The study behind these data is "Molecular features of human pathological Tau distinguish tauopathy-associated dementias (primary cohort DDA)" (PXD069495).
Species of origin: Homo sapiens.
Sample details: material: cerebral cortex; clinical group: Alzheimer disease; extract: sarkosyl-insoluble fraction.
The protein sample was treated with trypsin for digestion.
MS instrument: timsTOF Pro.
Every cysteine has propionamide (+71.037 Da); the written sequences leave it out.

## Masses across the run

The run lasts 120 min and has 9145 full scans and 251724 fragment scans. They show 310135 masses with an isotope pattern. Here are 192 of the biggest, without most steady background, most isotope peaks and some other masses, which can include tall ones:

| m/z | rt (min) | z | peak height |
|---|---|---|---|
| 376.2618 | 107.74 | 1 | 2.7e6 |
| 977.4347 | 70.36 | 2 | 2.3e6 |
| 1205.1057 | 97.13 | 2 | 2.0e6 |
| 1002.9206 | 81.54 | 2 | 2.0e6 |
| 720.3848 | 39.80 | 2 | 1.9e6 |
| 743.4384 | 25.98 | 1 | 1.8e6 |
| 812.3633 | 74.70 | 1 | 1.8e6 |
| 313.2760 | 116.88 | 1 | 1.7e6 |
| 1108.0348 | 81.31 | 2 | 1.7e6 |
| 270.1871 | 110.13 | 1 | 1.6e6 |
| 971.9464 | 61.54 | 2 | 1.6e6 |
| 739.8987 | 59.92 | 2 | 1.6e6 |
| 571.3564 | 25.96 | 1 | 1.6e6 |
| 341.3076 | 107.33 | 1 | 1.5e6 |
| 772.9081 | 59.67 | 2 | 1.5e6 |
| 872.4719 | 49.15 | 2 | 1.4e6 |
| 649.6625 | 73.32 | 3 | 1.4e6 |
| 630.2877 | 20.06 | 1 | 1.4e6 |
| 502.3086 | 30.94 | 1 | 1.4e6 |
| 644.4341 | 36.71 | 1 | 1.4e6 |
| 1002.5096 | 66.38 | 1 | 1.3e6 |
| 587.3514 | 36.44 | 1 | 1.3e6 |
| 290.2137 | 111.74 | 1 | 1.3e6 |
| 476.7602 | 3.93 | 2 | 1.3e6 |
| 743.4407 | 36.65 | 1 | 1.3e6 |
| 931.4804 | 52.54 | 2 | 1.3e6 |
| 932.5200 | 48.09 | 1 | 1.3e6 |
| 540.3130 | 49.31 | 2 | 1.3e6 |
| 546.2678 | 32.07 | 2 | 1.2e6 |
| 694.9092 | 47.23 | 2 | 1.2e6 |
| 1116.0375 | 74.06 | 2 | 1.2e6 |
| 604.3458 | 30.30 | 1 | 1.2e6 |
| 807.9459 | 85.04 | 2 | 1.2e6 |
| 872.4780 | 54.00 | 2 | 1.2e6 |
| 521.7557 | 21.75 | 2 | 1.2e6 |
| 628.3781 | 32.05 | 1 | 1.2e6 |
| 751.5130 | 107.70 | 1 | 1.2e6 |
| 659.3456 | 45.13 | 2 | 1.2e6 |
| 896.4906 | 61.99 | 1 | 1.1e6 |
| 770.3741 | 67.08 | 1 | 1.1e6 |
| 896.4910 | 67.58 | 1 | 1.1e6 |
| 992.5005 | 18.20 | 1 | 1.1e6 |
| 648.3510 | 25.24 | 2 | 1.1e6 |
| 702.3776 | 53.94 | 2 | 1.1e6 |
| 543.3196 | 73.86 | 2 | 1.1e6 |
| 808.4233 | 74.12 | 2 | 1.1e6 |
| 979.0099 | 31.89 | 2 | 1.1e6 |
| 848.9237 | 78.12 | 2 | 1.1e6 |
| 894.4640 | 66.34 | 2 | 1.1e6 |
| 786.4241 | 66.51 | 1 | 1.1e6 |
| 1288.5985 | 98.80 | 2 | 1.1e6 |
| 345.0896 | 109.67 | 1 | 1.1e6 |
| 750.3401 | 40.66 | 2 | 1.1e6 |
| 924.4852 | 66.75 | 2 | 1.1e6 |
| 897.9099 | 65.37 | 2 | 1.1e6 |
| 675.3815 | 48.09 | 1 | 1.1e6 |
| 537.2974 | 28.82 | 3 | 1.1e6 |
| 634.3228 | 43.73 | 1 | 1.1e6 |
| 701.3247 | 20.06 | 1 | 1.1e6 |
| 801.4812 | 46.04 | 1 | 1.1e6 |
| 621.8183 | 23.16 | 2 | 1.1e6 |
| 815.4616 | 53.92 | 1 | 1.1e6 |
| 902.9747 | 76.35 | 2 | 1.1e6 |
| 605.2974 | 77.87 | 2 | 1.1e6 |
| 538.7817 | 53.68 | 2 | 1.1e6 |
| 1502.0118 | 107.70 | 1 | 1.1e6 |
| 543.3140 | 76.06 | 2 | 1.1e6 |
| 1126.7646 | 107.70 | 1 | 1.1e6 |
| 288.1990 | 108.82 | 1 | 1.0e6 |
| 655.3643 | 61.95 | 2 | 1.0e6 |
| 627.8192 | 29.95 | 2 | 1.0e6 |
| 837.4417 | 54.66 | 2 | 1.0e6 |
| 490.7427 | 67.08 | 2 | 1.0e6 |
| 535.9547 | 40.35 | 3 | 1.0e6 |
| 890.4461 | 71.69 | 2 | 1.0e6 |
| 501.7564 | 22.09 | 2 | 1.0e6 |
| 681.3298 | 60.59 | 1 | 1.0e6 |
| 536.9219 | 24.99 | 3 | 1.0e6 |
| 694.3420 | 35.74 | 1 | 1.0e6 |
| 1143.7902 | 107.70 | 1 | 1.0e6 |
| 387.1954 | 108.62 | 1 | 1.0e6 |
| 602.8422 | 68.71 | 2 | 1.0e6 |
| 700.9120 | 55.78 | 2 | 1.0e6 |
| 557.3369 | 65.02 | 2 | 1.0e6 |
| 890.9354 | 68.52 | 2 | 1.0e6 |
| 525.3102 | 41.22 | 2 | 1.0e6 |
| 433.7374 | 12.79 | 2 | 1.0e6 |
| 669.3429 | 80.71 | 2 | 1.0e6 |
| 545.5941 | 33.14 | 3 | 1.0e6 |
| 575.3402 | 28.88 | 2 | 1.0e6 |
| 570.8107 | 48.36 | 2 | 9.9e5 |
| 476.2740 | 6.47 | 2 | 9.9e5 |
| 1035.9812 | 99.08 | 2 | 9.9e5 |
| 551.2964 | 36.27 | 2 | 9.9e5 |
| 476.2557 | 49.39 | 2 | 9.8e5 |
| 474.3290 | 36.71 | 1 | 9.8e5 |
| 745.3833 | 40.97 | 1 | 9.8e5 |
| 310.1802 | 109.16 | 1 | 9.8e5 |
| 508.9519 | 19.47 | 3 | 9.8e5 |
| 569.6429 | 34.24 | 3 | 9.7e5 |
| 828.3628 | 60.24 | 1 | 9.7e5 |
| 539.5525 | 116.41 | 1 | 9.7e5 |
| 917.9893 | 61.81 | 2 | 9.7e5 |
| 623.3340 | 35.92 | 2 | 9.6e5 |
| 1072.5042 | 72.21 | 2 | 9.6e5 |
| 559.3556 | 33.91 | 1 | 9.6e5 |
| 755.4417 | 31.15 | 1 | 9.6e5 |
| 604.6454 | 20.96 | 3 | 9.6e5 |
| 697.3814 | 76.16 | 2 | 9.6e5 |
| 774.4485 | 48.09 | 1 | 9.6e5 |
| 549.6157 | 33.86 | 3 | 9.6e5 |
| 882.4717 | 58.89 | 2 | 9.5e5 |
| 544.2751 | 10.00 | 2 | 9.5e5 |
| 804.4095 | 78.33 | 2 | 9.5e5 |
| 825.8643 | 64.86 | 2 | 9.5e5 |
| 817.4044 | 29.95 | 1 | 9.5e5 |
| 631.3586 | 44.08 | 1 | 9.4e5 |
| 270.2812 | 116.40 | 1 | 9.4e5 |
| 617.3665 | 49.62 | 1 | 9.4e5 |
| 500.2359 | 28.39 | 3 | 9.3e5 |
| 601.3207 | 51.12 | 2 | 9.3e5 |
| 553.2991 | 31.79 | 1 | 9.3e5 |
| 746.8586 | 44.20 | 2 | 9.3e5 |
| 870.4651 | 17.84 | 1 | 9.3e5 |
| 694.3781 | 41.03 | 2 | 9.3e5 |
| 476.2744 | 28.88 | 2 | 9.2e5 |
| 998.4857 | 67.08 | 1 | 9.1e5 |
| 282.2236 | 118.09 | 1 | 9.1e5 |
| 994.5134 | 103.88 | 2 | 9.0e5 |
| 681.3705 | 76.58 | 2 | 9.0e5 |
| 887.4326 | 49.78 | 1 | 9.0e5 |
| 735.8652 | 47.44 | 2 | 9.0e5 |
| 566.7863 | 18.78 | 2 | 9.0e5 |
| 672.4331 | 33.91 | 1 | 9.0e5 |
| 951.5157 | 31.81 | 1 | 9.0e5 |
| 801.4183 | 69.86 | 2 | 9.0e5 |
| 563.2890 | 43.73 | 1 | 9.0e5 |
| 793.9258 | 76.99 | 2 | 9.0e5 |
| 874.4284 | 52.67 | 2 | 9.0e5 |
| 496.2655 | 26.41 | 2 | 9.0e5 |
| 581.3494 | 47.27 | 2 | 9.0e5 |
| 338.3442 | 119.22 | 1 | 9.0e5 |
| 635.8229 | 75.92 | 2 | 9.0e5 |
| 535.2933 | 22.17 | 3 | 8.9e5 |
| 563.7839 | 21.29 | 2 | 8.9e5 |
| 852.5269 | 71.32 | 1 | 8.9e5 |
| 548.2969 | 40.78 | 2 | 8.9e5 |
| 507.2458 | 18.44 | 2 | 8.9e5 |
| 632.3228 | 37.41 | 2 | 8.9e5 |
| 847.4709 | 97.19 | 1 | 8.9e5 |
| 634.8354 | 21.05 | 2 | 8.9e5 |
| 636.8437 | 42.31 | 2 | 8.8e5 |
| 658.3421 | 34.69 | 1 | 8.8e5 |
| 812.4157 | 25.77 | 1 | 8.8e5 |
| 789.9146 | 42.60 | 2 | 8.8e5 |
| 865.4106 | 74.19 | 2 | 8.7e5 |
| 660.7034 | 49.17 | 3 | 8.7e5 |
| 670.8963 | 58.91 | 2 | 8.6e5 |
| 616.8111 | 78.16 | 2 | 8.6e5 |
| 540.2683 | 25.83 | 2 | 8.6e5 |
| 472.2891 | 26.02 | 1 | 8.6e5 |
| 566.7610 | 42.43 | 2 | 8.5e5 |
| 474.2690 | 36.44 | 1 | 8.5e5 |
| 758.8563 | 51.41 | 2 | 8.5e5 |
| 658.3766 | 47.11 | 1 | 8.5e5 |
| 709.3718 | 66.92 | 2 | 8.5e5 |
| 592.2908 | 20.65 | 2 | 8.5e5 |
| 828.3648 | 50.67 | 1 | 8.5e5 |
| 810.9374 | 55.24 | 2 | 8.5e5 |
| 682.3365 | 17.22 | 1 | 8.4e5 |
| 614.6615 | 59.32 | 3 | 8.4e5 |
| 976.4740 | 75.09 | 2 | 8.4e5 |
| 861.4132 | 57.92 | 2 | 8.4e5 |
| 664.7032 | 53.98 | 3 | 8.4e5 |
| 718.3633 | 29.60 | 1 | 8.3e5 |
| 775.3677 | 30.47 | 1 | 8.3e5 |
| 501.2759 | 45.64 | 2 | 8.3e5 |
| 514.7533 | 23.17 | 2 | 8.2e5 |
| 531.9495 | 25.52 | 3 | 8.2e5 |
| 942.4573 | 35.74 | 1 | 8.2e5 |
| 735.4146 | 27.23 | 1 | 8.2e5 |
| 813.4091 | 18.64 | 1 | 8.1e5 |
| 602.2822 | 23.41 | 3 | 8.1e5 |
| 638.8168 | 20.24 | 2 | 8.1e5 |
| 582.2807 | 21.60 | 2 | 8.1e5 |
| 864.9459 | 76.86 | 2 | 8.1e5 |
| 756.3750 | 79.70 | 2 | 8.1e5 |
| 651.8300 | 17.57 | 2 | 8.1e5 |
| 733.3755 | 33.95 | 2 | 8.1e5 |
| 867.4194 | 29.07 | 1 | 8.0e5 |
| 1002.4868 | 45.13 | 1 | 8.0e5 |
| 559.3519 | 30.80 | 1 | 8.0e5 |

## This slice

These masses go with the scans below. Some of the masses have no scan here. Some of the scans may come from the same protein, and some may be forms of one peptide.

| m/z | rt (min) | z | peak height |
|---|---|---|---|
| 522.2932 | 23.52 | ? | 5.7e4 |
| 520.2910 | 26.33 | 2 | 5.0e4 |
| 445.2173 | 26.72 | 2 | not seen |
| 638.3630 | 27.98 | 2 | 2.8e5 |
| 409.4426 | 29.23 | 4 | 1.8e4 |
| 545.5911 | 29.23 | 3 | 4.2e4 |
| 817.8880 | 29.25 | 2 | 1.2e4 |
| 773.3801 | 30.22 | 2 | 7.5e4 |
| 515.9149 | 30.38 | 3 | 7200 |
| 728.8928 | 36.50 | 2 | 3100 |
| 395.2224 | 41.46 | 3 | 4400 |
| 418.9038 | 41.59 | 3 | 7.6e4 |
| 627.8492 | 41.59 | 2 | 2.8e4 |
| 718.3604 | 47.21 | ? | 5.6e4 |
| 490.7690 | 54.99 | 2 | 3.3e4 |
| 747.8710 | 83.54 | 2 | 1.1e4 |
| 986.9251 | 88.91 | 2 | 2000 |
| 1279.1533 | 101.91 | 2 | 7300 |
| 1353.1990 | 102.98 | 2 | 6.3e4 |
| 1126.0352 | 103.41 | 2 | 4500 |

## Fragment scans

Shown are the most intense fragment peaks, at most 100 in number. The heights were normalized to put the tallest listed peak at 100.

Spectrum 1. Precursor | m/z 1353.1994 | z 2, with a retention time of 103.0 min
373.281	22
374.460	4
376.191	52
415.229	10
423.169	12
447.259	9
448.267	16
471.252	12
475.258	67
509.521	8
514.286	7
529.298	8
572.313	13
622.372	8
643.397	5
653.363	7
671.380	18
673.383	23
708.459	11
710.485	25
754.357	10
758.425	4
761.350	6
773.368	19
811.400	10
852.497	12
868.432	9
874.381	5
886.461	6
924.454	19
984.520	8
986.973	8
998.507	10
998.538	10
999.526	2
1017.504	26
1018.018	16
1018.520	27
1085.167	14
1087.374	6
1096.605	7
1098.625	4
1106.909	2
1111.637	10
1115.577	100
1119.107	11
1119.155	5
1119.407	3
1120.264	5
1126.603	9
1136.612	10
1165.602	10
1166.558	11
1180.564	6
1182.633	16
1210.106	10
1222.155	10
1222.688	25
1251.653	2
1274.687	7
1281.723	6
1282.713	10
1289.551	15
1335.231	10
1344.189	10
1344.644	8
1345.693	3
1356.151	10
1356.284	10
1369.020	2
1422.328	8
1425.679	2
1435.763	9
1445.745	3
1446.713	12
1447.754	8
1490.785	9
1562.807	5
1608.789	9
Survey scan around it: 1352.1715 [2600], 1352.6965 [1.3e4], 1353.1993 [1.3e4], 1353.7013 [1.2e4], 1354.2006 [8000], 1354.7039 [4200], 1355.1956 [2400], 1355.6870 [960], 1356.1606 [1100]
Matched peaks: none
Sequences that fit: no reliable match

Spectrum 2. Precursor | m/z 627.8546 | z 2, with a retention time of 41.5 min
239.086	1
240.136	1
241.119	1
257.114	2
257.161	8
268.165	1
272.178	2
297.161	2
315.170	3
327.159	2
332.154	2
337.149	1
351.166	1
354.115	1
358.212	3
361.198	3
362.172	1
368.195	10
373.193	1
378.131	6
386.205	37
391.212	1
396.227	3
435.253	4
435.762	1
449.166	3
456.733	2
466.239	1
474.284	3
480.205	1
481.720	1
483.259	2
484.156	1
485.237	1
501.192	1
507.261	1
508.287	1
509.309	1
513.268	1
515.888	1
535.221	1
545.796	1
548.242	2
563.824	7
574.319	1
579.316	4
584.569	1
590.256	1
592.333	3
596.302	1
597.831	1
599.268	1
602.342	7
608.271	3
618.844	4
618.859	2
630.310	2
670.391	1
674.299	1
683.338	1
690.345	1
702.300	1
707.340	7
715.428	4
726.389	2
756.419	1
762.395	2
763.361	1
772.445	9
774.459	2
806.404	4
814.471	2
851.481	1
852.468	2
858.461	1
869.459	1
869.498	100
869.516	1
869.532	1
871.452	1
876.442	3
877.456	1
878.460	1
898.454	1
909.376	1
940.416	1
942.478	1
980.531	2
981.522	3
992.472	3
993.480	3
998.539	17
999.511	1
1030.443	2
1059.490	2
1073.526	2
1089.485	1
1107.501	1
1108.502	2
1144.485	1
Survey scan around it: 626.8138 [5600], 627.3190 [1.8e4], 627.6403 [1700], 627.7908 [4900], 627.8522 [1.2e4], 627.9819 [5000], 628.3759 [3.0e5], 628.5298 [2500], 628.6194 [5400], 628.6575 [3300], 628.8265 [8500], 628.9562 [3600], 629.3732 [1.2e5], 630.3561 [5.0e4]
Matched peaks:
mz,ion
361.198,y2 +WR
474.284,y3 +I
602.342,y4 +Q
715.428,y5 +L
358.212,y5²⁺
772.445,y6 +G
869.498,y7 +P
435.253,y7²⁺
998.539,y8 +E
563.824,y9²⁺ +K
592.333,y10²⁺ +G
257.161,b3 +AGK
386.205,b4 +E
483.259,b5 +P
391.212,b8²⁺ +GLQ
852.468,y7-NH3
980.531,y8-H2O
981.522,y8-NH3
240.136,b3-NH3
368.195,b4-H2O
618.844,prec-H2O²⁺
268.165,int(PGL)
396.227,int(PGLQ)
509.309,int(PGLQI)
Sequences that fit:
1. AGKEPGLQIWR - almost certain
Protein: Gelsolin (GSN, P06396)
Probably co-isolated: FDDAVVQSDMK (2+), giving b3 378.131, b4 449.166, y5 608.271, y6 707.340, y7 806.404, y9 992.472, y10 1107.501

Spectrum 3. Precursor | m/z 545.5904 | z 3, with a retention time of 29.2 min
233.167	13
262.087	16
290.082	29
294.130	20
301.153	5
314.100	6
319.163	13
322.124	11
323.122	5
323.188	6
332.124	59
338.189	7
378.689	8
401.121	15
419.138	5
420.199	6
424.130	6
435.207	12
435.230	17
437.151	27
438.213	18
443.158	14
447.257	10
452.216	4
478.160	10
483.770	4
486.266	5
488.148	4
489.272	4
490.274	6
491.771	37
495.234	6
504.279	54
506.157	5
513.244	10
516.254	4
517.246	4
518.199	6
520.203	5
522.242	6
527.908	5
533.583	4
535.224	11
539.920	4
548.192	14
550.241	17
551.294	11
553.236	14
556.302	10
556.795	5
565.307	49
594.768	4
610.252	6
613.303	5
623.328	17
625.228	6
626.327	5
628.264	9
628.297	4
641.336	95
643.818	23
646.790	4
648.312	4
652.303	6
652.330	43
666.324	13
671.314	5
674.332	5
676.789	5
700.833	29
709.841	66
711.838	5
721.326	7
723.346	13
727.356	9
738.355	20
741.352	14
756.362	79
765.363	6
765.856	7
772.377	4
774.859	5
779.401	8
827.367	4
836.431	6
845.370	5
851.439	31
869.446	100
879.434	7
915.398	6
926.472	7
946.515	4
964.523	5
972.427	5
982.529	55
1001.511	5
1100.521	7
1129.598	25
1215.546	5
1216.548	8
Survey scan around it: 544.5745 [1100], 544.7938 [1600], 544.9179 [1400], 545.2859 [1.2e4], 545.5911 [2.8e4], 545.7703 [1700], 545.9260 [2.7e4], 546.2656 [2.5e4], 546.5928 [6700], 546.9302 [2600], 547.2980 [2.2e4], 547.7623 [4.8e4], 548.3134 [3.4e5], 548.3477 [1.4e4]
Matched peaks:
mz,ion
319.163,y3 +DGK
447.257,y4 +K
504.279,y5 +G
641.336,y6 +H
756.362,y7 +D
378.689,y7²⁺
869.446,y8 +L
435.230,y8²⁺
982.529,y9 +I
491.771,y9²⁺
1129.598,y10 +F
565.307,y10²⁺
652.330,y11²⁺ +C
709.841,y12²⁺ +D
506.157,b4
301.153,y3-H2O
486.266,y5-H2O
623.328,y6-H2O
738.355,y7-H2O
851.439,y8-H2O
964.523,y9-H2O
556.302,y10-H2O²⁺
556.795,y10-NH3²⁺
643.818,y11-NH3²⁺
700.833,y12-H2O²⁺
765.363,y13-H2O²⁺
765.856,y13-NH3²⁺
314.100,b3-H2O
488.148,b4-H2O
478.160,a4
539.920,prec-NH3³⁺
262.087,int(DC-CO)
290.082,int(DC)
294.130,int(CF-CO)
322.124,int(CF)
435.207,int(CFI)
437.151,int(DCF)
438.213,int(DHGK)
489.272,int(FILD)
Sequences that fit:
1. SEDCFILDHGKDGK - almost certain
Protein: Gelsolin (GSN, P06396)

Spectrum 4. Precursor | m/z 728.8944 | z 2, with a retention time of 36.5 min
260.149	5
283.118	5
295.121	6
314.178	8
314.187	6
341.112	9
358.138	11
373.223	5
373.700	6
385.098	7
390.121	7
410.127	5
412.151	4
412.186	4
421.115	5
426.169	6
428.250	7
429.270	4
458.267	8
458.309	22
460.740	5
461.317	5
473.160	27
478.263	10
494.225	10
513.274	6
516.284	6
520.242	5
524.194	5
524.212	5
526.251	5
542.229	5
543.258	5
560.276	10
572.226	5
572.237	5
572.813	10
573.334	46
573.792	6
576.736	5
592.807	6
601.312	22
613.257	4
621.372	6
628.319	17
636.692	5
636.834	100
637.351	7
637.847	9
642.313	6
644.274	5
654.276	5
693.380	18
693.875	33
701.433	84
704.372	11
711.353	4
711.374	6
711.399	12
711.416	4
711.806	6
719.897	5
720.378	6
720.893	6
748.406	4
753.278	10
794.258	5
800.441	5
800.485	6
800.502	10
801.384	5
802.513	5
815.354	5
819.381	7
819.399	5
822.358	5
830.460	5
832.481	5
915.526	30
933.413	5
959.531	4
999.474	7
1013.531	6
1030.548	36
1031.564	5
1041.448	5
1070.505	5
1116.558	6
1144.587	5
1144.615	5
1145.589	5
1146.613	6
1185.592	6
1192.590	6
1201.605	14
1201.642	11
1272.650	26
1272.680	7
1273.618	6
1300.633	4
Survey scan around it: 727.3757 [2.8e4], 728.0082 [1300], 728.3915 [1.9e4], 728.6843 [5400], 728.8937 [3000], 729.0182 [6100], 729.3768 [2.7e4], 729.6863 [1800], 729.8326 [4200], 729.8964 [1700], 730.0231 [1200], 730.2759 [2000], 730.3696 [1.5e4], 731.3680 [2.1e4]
Matched peaks:
mz,ion
458.309,y4
573.334,y5 +D
701.433,y6 +K
800.502,y7 +V
915.526,y8 +D
458.267,y8²⁺
1030.548,y9 +D
1144.587,y10 +N
572.813,y10²⁺
1201.605,y11 +G
601.312,y11²⁺
1272.650,y12 +A
636.834,y12²⁺
693.380,y13²⁺ +I
999.474,b10
1070.505,b11 +A
1013.531,y9-NH3
592.807,y11-NH3²⁺
628.319,y12-NH3²⁺
719.897,prec-H2O²⁺
720.378,prec-NH3²⁺
358.138,int(AGND)
428.250,int(KDAI)
1145.589,y10 13C
Sequences that fit:
1. AIAGNDDVKDAIVR - almost certain
Protein: Armadillo repeat-containing protein 6 (ARMC6, Q6NXE6)

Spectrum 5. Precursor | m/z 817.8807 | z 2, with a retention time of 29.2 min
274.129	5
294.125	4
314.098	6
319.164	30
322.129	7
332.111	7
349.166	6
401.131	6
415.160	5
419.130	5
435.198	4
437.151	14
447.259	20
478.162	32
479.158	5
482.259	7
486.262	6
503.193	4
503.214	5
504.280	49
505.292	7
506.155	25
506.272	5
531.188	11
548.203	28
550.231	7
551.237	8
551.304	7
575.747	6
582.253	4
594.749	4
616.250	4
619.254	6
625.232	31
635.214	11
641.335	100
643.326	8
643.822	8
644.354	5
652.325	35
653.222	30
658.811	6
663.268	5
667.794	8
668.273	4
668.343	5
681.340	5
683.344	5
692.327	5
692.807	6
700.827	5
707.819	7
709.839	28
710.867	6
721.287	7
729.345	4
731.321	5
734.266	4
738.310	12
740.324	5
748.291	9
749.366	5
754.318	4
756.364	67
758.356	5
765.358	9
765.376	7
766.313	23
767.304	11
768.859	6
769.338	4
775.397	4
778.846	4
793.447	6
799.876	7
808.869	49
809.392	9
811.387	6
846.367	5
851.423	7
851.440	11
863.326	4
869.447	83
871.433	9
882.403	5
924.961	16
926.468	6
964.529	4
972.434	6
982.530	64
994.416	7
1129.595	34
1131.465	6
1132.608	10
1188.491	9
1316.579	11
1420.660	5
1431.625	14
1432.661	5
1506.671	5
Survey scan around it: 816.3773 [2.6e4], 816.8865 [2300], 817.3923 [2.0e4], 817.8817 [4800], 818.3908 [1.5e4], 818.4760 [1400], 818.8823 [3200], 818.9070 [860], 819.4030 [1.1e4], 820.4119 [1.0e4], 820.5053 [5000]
The same neutral mass as scan 3, in a different charge state and at about the same time. Shared peaks include scan 3's y5, y6, y7, y8, y9, y10, y11²⁺ and y12²⁺.
Matched peaks:
mz,ion
319.164,y3 +DGK
447.259,y4 +K
504.280,y5 +G
641.335,y6 +H
756.364,y7 +D
869.447,y8 +L
982.530,y9 +I
1129.595,y10 +F
652.325,y11²⁺ +C
709.839,y12²⁺ +D
332.111,b3 +SED
506.155,b4 +C
653.222,b5 +F
766.313,b6 +I
994.416,b8 +LD
1131.465,b9 +H
1188.491,b10 +G
594.749,b10²⁺
1316.579,b11 +K
658.811,b11²⁺
1431.625,b12 +D
486.262,y5-H2O
851.440,y8-H2O
964.529,y9-H2O
643.326,y11-H2O²⁺
643.822,y11-NH3²⁺
700.827,y12-H2O²⁺
765.358,y13-H2O²⁺
314.098,b3-H2O
635.214,b5-H2O
748.291,b6-H2O
478.162,a4
625.232,a5
738.310,a6
808.869,prec-H2O²⁺
437.151,int(DCF)
550.231,int(DCFI)
Sequences that fit:
1. SEDCFILDHGKDGK - almost certain
Protein: Gelsolin (GSN, P06396)

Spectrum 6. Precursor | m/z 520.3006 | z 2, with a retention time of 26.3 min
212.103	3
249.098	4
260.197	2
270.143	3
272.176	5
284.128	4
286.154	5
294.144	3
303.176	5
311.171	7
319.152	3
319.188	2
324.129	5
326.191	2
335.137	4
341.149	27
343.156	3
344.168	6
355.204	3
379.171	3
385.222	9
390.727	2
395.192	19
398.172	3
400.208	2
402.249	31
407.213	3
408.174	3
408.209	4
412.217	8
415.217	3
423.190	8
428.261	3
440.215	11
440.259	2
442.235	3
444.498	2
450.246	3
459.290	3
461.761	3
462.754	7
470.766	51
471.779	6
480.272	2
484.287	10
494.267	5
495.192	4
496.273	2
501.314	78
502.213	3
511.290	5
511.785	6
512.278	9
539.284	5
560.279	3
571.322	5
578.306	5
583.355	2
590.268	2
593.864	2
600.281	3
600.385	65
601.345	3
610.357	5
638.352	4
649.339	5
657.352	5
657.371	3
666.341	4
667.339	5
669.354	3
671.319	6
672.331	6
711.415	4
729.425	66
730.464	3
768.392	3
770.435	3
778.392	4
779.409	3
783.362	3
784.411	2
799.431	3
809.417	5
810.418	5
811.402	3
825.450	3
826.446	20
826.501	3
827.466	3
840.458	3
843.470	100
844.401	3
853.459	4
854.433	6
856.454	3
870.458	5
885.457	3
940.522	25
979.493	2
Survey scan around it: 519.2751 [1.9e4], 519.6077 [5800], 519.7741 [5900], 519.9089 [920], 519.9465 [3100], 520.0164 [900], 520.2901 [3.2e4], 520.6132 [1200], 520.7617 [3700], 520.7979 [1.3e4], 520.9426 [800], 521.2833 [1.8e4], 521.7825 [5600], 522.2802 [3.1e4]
Matched peaks:
mz,ion
303.176,y2 +QR
402.249,y3 +V
501.314,y4 +V
600.385,y5 +V
729.425,y6 +E
843.470,y7 +N
940.522,y8 +P
470.766,y8²⁺
311.171,b3 +VPN
440.215,b4 +E
539.284,b5 +V
638.352,b6 +V
286.154,y2-NH3
385.222,y3-NH3
484.287,y4-NH3
583.355,y5-NH3
711.415,y6-H2O
826.446,y7-NH3
461.761,y8-H2O²⁺
294.144,b3-NH3
423.190,b4-NH3
412.217,a4
610.357,a6
511.290,prec-H2O²⁺
511.785,prec-NH3²⁺
212.103,int(PN)
341.149,int(PNE)
Sequences that fit:
1. VPNEVVVQR - almost certain
Protein: Gelsolin (GSN, P06396)

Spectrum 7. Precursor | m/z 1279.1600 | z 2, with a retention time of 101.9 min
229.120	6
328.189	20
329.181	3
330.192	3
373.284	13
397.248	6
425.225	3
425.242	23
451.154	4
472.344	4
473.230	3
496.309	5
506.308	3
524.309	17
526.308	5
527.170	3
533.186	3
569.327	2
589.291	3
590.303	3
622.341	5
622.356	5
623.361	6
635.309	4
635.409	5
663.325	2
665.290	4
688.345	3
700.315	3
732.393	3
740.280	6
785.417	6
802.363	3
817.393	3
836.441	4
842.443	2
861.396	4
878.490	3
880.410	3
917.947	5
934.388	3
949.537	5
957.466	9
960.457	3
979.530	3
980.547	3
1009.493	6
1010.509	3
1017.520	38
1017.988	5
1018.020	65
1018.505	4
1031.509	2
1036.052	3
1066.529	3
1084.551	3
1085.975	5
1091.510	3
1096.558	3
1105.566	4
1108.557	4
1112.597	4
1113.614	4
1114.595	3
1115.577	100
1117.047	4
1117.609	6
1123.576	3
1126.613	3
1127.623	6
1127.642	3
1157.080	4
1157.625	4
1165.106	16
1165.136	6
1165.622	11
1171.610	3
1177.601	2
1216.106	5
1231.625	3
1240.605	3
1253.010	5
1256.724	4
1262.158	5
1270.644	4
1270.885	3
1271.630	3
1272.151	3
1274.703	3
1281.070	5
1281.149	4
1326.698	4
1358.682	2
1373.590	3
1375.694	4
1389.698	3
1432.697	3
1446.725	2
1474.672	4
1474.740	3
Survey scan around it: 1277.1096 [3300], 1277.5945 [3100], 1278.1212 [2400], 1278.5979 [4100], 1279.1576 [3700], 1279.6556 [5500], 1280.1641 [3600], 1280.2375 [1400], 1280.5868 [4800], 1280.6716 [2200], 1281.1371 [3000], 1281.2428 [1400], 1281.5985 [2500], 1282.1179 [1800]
Matched peaks:
mz,ion
373.284,y3 +ILK
472.344,y4 +V
635.409,y5 +Y
878.490,y8 +GDA
979.530,y9 +T
1126.613,y10 +F
1017.520,y18²⁺
1115.577,y20²⁺ +PV
1165.106,y21²⁺ +V
229.120,b2 +DL
328.189,b3 +V
425.242,b4 +P
524.309,b5 +V
836.441,b8 +PTN
949.537,b9 +L
1112.597,b10 +Y
960.457,y17-NH3²⁺
397.248,a4
1270.644,prec-NH3²⁺
329.181,int(TNL)
622.356,int(PVPTNL)
1018.020,y18²⁺ 13C
Sequences that fit:
1. DLVPVPTNLYGDFFTGDAYVILK - almost certain
Protein: Gelsolin (GSN, P06396)

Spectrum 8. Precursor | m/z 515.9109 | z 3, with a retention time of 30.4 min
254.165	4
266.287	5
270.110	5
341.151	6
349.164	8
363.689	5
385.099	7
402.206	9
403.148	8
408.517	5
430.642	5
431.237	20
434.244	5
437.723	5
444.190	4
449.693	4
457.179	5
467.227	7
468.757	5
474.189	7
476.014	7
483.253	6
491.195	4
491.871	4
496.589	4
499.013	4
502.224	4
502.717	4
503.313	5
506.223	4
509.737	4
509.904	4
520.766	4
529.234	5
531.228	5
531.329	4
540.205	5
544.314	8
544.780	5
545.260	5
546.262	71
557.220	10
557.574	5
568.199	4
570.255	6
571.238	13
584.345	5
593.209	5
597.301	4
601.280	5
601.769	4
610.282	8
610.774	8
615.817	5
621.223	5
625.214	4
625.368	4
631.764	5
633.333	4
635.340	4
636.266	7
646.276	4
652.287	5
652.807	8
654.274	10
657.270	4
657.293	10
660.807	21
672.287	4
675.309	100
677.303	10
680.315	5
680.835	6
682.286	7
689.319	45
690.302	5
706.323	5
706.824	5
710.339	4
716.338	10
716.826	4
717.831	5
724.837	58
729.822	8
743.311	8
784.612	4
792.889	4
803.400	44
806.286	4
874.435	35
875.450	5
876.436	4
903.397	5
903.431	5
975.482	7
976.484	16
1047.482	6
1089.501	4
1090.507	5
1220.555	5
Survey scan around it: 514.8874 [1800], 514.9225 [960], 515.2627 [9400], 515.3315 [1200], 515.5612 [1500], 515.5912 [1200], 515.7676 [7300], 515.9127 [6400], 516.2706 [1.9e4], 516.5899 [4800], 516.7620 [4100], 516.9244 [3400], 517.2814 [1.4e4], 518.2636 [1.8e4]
Matched peaks:
mz,ion
431.237,y4
546.262,y5 +D
675.309,y6 +E
803.400,y7 +K
402.206,y7²⁺
874.435,y8 +A
437.723,y8²⁺
975.482,y9 +T
1090.507,y10 +D
610.282,y11²⁺ +E
660.807,y12²⁺ +T
689.319,y13²⁺ +G
724.837,y14²⁺ +A
571.238,b6
672.287,b7 +T
743.311,b8 +A
529.234,y5-NH3
657.293,y6-H2O
601.280,y11-H2O²⁺
601.769,y11-NH3²⁺
652.287,y12-NH3²⁺
680.315,y13-H2O²⁺
654.274,b7-H2O
677.303,b14-H2O²⁺
509.904,prec-H2O³⁺
403.148,int(GTED)
Sequences that fit:
1. PAGTEDTAKEDAANR - almost certain
Protein: Gelsolin (GSN, P06396)

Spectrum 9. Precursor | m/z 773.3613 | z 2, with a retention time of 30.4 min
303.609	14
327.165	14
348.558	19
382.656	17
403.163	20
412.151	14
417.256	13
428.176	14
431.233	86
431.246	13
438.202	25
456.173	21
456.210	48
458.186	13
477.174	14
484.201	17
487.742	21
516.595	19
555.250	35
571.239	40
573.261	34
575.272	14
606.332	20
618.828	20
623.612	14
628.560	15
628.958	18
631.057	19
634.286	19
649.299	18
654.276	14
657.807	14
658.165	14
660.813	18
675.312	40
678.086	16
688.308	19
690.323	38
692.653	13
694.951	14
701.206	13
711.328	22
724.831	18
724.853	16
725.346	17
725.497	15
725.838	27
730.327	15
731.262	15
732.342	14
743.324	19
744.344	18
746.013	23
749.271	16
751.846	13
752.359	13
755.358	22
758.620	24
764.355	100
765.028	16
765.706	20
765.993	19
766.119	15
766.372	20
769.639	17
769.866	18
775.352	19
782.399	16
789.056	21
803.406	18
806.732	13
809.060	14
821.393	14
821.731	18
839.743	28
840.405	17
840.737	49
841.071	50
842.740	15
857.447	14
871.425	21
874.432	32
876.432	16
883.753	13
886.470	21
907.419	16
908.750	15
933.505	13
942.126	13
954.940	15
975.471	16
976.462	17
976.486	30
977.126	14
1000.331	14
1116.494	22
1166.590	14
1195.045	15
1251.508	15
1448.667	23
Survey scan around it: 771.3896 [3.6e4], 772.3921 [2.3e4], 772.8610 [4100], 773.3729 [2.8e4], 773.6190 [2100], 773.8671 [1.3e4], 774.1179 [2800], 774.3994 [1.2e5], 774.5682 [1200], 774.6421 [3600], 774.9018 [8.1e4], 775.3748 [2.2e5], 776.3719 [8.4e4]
Same neutral mass as scan 8, at another charge and at about the same time. The peaks in common include scan 8's b8, y4, y6, y7, y8, y9, y12²⁺ and y14²⁺.
Matched peaks:
mz,ion
431.233,y4
675.312,y6 +ED
803.406,y7 +K
874.432,y8 +A
975.471,y9 +T
660.813,y12²⁺ +TED
1448.667,y14 +AG
724.831,y14²⁺
327.165,b4
456.210,b5 +E
571.239,b6 +D
743.324,b8 +TA
871.425,b9 +K
438.202,b5-H2O
654.276,b7-H2O
764.355,prec-H2O²⁺
Sequences that fit:
1. PAGTEDTAKEDAANR - almost certain
Protein: Gelsolin (GSN, P06396)

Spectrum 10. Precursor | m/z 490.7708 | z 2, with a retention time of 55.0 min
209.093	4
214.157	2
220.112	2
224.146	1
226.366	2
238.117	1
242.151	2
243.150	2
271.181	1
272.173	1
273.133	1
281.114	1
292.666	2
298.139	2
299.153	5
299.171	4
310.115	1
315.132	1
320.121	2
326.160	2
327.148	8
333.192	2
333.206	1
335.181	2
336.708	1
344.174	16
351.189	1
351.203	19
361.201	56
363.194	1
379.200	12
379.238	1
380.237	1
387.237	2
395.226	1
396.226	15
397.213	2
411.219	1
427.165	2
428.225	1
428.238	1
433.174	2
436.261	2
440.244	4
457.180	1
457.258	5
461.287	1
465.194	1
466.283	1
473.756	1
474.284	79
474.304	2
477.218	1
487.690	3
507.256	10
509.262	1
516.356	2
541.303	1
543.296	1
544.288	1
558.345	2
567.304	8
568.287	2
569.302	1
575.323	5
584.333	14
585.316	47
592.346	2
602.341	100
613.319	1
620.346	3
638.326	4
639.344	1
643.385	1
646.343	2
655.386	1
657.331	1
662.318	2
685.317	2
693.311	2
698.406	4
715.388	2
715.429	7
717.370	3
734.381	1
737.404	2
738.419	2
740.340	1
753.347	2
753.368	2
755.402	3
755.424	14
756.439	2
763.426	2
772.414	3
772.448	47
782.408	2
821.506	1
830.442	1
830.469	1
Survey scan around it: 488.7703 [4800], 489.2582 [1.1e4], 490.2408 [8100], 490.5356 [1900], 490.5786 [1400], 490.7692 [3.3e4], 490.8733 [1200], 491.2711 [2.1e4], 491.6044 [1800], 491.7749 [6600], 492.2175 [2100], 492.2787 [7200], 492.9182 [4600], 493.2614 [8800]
Against scan 2, the neutral mass is about 274.17 Da lighter. Recurring here: scan 2's y2, y3, y4, y5 and y6. Shifted by that mass: that scan's b5 to 209.093 (b2 here).
Matched peaks:
mz,ion
361.201,y2 +WR
474.284,y3 +I
602.341,y4 +Q
715.429,y5 +L
772.448,y6 +G
209.093,b2 +(pyro)-EP
379.200,b4 +GL
507.256,b5 +Q
620.346,b6 +I
344.174,y2-NH3
457.258,y3-NH3
584.333,y4-H2O
585.316,y4-NH3
698.406,y5-NH3
755.424,y6-NH3
238.117,a3
351.203,a4
592.346,a6
214.157,int(LQ-CO)
242.151,int(LQ)
299.171,int(GLQ)
396.226,int(PGLQ)
Sequences that fit:
1. (pyro)-EPGLQIWR - more likely than not
Protein: Gelsolin (GSN, P06396), if the peptide is right

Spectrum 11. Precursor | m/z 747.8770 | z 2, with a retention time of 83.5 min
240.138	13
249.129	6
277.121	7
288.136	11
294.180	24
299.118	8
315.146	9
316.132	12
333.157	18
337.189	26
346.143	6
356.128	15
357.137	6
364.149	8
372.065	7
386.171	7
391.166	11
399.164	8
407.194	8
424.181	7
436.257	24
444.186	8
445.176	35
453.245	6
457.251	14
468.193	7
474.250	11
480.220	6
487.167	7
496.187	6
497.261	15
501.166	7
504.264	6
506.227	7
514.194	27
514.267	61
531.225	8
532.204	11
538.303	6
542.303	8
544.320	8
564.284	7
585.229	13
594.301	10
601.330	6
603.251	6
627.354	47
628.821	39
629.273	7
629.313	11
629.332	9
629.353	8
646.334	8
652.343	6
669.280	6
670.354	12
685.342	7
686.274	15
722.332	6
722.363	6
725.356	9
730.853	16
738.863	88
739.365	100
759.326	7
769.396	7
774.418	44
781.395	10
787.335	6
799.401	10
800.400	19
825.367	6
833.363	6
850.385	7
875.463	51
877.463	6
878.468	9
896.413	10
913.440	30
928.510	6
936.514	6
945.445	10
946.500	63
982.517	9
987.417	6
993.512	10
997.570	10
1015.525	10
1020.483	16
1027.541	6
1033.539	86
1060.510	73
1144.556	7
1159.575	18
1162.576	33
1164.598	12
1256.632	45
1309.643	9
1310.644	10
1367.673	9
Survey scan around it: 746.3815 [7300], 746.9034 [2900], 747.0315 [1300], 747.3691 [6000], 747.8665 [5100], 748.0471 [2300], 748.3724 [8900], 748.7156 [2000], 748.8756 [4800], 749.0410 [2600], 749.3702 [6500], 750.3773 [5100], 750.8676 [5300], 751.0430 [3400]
Matched peaks:
mz,ion
294.180,y2 +FK
457.251,y3 +Y
514.267,y4 +G
627.354,y5 +L
774.418,y6 +F
875.463,y7 +T
946.500,y8 +A
1033.539,y9 +S
1162.576,y10 +E
1309.643,y11 +F
333.157,b3 +QGF
1015.525,y9-H2O
1144.556,y10-H2O
315.146,b3-H2O
316.132,b3-NH3
444.186,b4-H2O
445.176,b4-NH3
531.225,b5-H2O
532.204,b5-NH3
603.251,b6-NH3
850.385,b8-H2O
1020.483,b10-H2O
738.863,prec-H2O²⁺
739.365,prec-NH3²⁺
364.149,int(FES)
407.194,int(SATF)
1310.644,y11 13C
Sequences that fit:
1. QGFESATFLGYFK - almost certain
Protein: Gelsolin (GSN, P06396)

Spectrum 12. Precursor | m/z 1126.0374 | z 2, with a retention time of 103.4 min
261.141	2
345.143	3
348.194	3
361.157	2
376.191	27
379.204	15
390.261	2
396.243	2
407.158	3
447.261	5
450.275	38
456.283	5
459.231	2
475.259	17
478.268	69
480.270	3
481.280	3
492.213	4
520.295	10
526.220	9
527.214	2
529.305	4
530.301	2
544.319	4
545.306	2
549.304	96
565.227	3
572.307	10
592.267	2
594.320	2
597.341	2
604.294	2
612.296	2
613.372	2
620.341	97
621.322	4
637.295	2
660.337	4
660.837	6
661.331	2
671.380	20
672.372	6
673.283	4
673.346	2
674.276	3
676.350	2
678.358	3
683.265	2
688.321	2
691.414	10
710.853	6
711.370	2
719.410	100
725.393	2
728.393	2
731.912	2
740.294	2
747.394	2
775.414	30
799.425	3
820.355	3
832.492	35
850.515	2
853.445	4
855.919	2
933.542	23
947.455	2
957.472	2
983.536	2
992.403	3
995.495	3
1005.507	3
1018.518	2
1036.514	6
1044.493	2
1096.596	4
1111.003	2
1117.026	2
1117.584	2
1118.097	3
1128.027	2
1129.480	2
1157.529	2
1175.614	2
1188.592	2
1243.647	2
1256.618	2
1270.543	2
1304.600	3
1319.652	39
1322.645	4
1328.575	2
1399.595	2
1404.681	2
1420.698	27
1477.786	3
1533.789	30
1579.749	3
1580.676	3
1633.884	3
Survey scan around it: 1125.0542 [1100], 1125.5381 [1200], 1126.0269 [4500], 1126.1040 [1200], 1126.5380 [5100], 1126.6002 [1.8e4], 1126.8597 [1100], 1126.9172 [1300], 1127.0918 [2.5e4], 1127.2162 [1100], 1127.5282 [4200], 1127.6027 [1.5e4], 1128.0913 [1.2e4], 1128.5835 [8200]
Matched peaks:
mz,ion
526.220,y5
673.283,y6 +F
820.355,y7 +F
992.403,y9 +GD
1580.676,y14
376.191,b3 +FDL
475.259,b4 +V
572.307,b5 +P
671.380,b6 +V
983.536,b9 +PTN
1096.596,b10 +L
407.158,y4-H2O
348.194,a3
447.261,a4
544.319,a5
1117.026,prec-H2O²⁺
Sequences that fit:
1. FDLVPVPTNLYGDFFTGDAY - highly likely
Protein: Gelsolin (GSN, P06396)

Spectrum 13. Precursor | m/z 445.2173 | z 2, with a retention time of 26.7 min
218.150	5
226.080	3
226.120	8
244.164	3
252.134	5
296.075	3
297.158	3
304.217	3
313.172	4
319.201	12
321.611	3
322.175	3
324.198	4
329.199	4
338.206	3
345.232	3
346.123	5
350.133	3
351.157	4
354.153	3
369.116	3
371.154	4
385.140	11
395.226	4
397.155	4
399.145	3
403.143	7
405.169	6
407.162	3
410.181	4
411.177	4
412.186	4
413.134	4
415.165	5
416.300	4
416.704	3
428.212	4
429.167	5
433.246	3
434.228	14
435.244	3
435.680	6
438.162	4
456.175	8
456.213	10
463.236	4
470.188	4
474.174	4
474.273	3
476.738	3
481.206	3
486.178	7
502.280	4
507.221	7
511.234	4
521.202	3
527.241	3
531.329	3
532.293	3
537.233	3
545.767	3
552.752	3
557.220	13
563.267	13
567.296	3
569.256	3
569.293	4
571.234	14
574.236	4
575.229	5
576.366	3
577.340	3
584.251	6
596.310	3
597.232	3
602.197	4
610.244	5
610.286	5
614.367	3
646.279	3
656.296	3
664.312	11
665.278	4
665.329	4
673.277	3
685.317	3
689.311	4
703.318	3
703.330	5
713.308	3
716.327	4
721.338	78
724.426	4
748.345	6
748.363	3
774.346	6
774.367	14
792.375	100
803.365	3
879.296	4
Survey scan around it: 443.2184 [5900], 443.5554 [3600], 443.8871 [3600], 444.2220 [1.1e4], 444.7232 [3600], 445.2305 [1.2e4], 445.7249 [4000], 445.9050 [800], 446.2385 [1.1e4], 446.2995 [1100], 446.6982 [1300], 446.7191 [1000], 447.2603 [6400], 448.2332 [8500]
Relative to scan 9, the neutral mass is about 656.29 Da lighter. The peaks in common include that scan's b5 and b6. Moved by the same mass: that scan's y8 to 218.150 (y2 here), y14 to 792.375 (y8 here).
Matched peaks:
mz,ion
218.150,y2 +AK
319.201,y3 +T
434.228,y4 +D
563.267,y5 +E
664.312,y6 +T
721.338,y7 +G
792.375,y8 +A
226.120,b3 +PAG
456.213,b5 +TE
571.234,b6 +D
703.330,y7-H2O
774.367,y8-H2O
428.212,a5
346.123,int(TED)
Sequences that fit:
1. PAGTEDTAK - almost certain
Protein: Gelsolin (GSN, P06396)

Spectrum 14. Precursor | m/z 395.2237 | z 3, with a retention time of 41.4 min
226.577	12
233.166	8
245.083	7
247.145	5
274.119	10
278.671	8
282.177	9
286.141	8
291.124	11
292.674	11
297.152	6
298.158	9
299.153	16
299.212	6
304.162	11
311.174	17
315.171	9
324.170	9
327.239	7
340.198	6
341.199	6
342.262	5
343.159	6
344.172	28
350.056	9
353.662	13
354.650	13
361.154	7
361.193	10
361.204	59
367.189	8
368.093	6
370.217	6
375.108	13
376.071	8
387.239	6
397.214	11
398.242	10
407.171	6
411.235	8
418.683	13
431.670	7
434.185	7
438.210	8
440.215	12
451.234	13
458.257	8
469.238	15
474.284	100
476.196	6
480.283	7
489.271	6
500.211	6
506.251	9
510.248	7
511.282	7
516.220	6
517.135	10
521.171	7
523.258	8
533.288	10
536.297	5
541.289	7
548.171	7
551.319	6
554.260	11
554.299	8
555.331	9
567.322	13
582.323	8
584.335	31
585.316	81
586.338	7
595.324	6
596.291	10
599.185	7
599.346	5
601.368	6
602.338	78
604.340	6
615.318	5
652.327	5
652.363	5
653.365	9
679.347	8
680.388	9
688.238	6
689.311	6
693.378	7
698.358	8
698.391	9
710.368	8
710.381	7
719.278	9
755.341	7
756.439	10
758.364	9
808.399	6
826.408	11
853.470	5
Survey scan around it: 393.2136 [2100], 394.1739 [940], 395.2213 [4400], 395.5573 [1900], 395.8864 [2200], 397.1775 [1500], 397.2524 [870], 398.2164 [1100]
Against scan 2, this peptide measures about 71.05 Da lighter. The peaks in common include that scan's y2, y3 and y4.
Matched peaks:
mz,ion
361.193,y2 +WR
474.284,y3 +I
602.338,y4 +Q
469.238,b5
582.323,b6 +L
710.381,b7 +Q
344.172,y2-NH3
585.316,y4-NH3
698.391,y5-NH3
297.152,b3-H2O
451.234,b5-H2O
Sequences that fit:
1. GKEPGLQIWR - almost certain
Protein: Gelsolin (GSN, P06396)

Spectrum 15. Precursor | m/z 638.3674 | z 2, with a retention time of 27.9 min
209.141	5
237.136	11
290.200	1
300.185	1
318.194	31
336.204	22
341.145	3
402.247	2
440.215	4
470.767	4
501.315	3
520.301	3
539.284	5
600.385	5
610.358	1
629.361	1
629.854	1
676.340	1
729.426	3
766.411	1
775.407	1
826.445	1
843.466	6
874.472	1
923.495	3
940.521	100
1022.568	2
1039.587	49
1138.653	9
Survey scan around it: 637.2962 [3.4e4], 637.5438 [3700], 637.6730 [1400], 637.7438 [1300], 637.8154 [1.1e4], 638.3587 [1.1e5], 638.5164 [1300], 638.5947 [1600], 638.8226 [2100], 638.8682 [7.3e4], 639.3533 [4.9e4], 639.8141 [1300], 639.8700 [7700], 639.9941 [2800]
Relative to scan 6, this peptide measures about 236.13 Da heavier. Recurring here: scan 6's y3, y4, y5, y6, y7, y8 and y8²⁺. Moved by the same mass: that scan's b4 to 676.340 (b6 here), b5 to 775.407 (b7 here), b6 to 874.472 (b8 here).
Matched peaks:
mz,ion
402.247,y3 +VQR
501.315,y4 +V
600.385,y5 +V
729.426,y6 +E
843.466,y7 +N
940.521,y8 +P
470.767,y8²⁺
1039.587,y9 +V
520.301,y9²⁺
1138.653,y10 +V
237.136,b2 +HV
336.204,b3 +V
676.340,b6 +PNE
775.407,b7 +V
874.472,b8 +V
826.445,y7-NH3
923.495,y8-NH3
1022.568,y9-NH3
318.194,b3-H2O
209.141,a2
629.361,prec-H2O²⁺
629.854,prec-NH3²⁺
341.145,int(PNE)
440.215,int(VPNE)
539.284,int(PNEVV)
Sequences that fit:
1. HVVPNEVVVQR - almost certain
Protein: Gelsolin (GSN, P06396)

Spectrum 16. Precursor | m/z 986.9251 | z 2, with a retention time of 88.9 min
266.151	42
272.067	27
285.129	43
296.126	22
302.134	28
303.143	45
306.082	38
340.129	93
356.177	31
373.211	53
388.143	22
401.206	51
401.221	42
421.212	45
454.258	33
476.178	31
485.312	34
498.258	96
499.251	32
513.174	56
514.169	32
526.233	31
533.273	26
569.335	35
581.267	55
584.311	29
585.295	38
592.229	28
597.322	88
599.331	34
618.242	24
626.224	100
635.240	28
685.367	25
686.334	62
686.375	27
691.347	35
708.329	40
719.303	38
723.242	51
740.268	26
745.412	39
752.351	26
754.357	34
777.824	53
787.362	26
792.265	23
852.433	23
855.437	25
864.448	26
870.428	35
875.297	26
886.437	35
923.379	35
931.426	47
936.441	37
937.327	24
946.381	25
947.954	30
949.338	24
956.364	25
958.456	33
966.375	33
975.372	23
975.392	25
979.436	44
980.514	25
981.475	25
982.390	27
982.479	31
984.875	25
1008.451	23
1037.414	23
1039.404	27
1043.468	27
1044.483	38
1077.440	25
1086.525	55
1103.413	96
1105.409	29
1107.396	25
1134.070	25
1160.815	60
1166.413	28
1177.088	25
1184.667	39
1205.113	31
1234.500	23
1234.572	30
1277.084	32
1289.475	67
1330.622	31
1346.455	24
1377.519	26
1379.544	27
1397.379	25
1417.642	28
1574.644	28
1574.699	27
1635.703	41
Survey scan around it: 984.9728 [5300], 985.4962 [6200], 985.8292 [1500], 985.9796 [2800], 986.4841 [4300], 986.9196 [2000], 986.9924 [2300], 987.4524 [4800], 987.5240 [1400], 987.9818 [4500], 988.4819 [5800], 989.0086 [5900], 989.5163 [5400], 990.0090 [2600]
Matched peaks:
mz,ion
340.129,y2 +CF
626.224,y5 +NGD
740.268,y6 +N
1103.413,y9 +ESF
1289.475,y10 +W
302.134,b3 +ATE
401.206,b4 +V
498.258,b5 +P
597.322,b6 +V
870.428,b8 +SW
1086.525,b10 +ES
723.242,y6-NH3
956.364,y8-H2O
852.433,b8-H2O
981.475,b9-H2O
373.211,a4
982.479,b9-H2O 13C
Sequences that fit:
1. ATEVPVSWESFNNGDCF - almost certain
Protein: Gelsolin (GSN, P06396)

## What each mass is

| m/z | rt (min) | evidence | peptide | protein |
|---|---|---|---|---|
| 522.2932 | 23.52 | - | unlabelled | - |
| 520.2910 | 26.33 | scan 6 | VPNEVVVQR | GSN |
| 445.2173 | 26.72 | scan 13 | PAGTEDTAK | GSN |
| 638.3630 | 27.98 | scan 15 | HVVPNEVVVQR | GSN |
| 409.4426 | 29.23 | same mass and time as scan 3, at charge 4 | SEDCFILDHGKDGK | GSN |
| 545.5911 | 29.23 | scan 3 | SEDCFILDHGKDGK | GSN |
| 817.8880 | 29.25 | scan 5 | SEDCFILDHGKDGK | GSN |
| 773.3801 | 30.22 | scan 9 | PAGTEDTAKEDAANR | GSN |
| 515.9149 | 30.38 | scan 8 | PAGTEDTAKEDAANR | GSN |
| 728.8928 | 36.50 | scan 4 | AIAGNDDVKDAIVR | ARMC6 |
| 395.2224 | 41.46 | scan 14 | GKEPGLQIWR | GSN |
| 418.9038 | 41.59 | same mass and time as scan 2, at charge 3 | AGKEPGLQIWR | GSN |
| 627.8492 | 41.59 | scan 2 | AGKEPGLQIWR | GSN |
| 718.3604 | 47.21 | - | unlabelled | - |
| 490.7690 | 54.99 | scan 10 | (pyro)-EPGLQIWR (uncertain) | GSN, if the peptide is right |
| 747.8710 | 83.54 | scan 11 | QGFESATFLGYFK | GSN |
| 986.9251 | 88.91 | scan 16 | ATEVPVSWESFNNGDCF | GSN |
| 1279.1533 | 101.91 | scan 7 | DLVPVPTNLYGDFFTGDAYVILK | GSN |
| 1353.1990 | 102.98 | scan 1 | unlabelled | - |
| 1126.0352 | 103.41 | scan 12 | FDLVPVPTNLYGDFFTGDAY | GSN |

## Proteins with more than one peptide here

- Scans 2, 3, 5, 6, 7, 8, 9, 11, 12, 13, 14, 15 and 16: 11 peptides of Gelsolin (GSN, P06396). These scans cover residues 62-72, 76-99, 150-162, 178-188, 200-216, 281-295 and 328-341 of its 782 residues. Scan 10 may belong here too.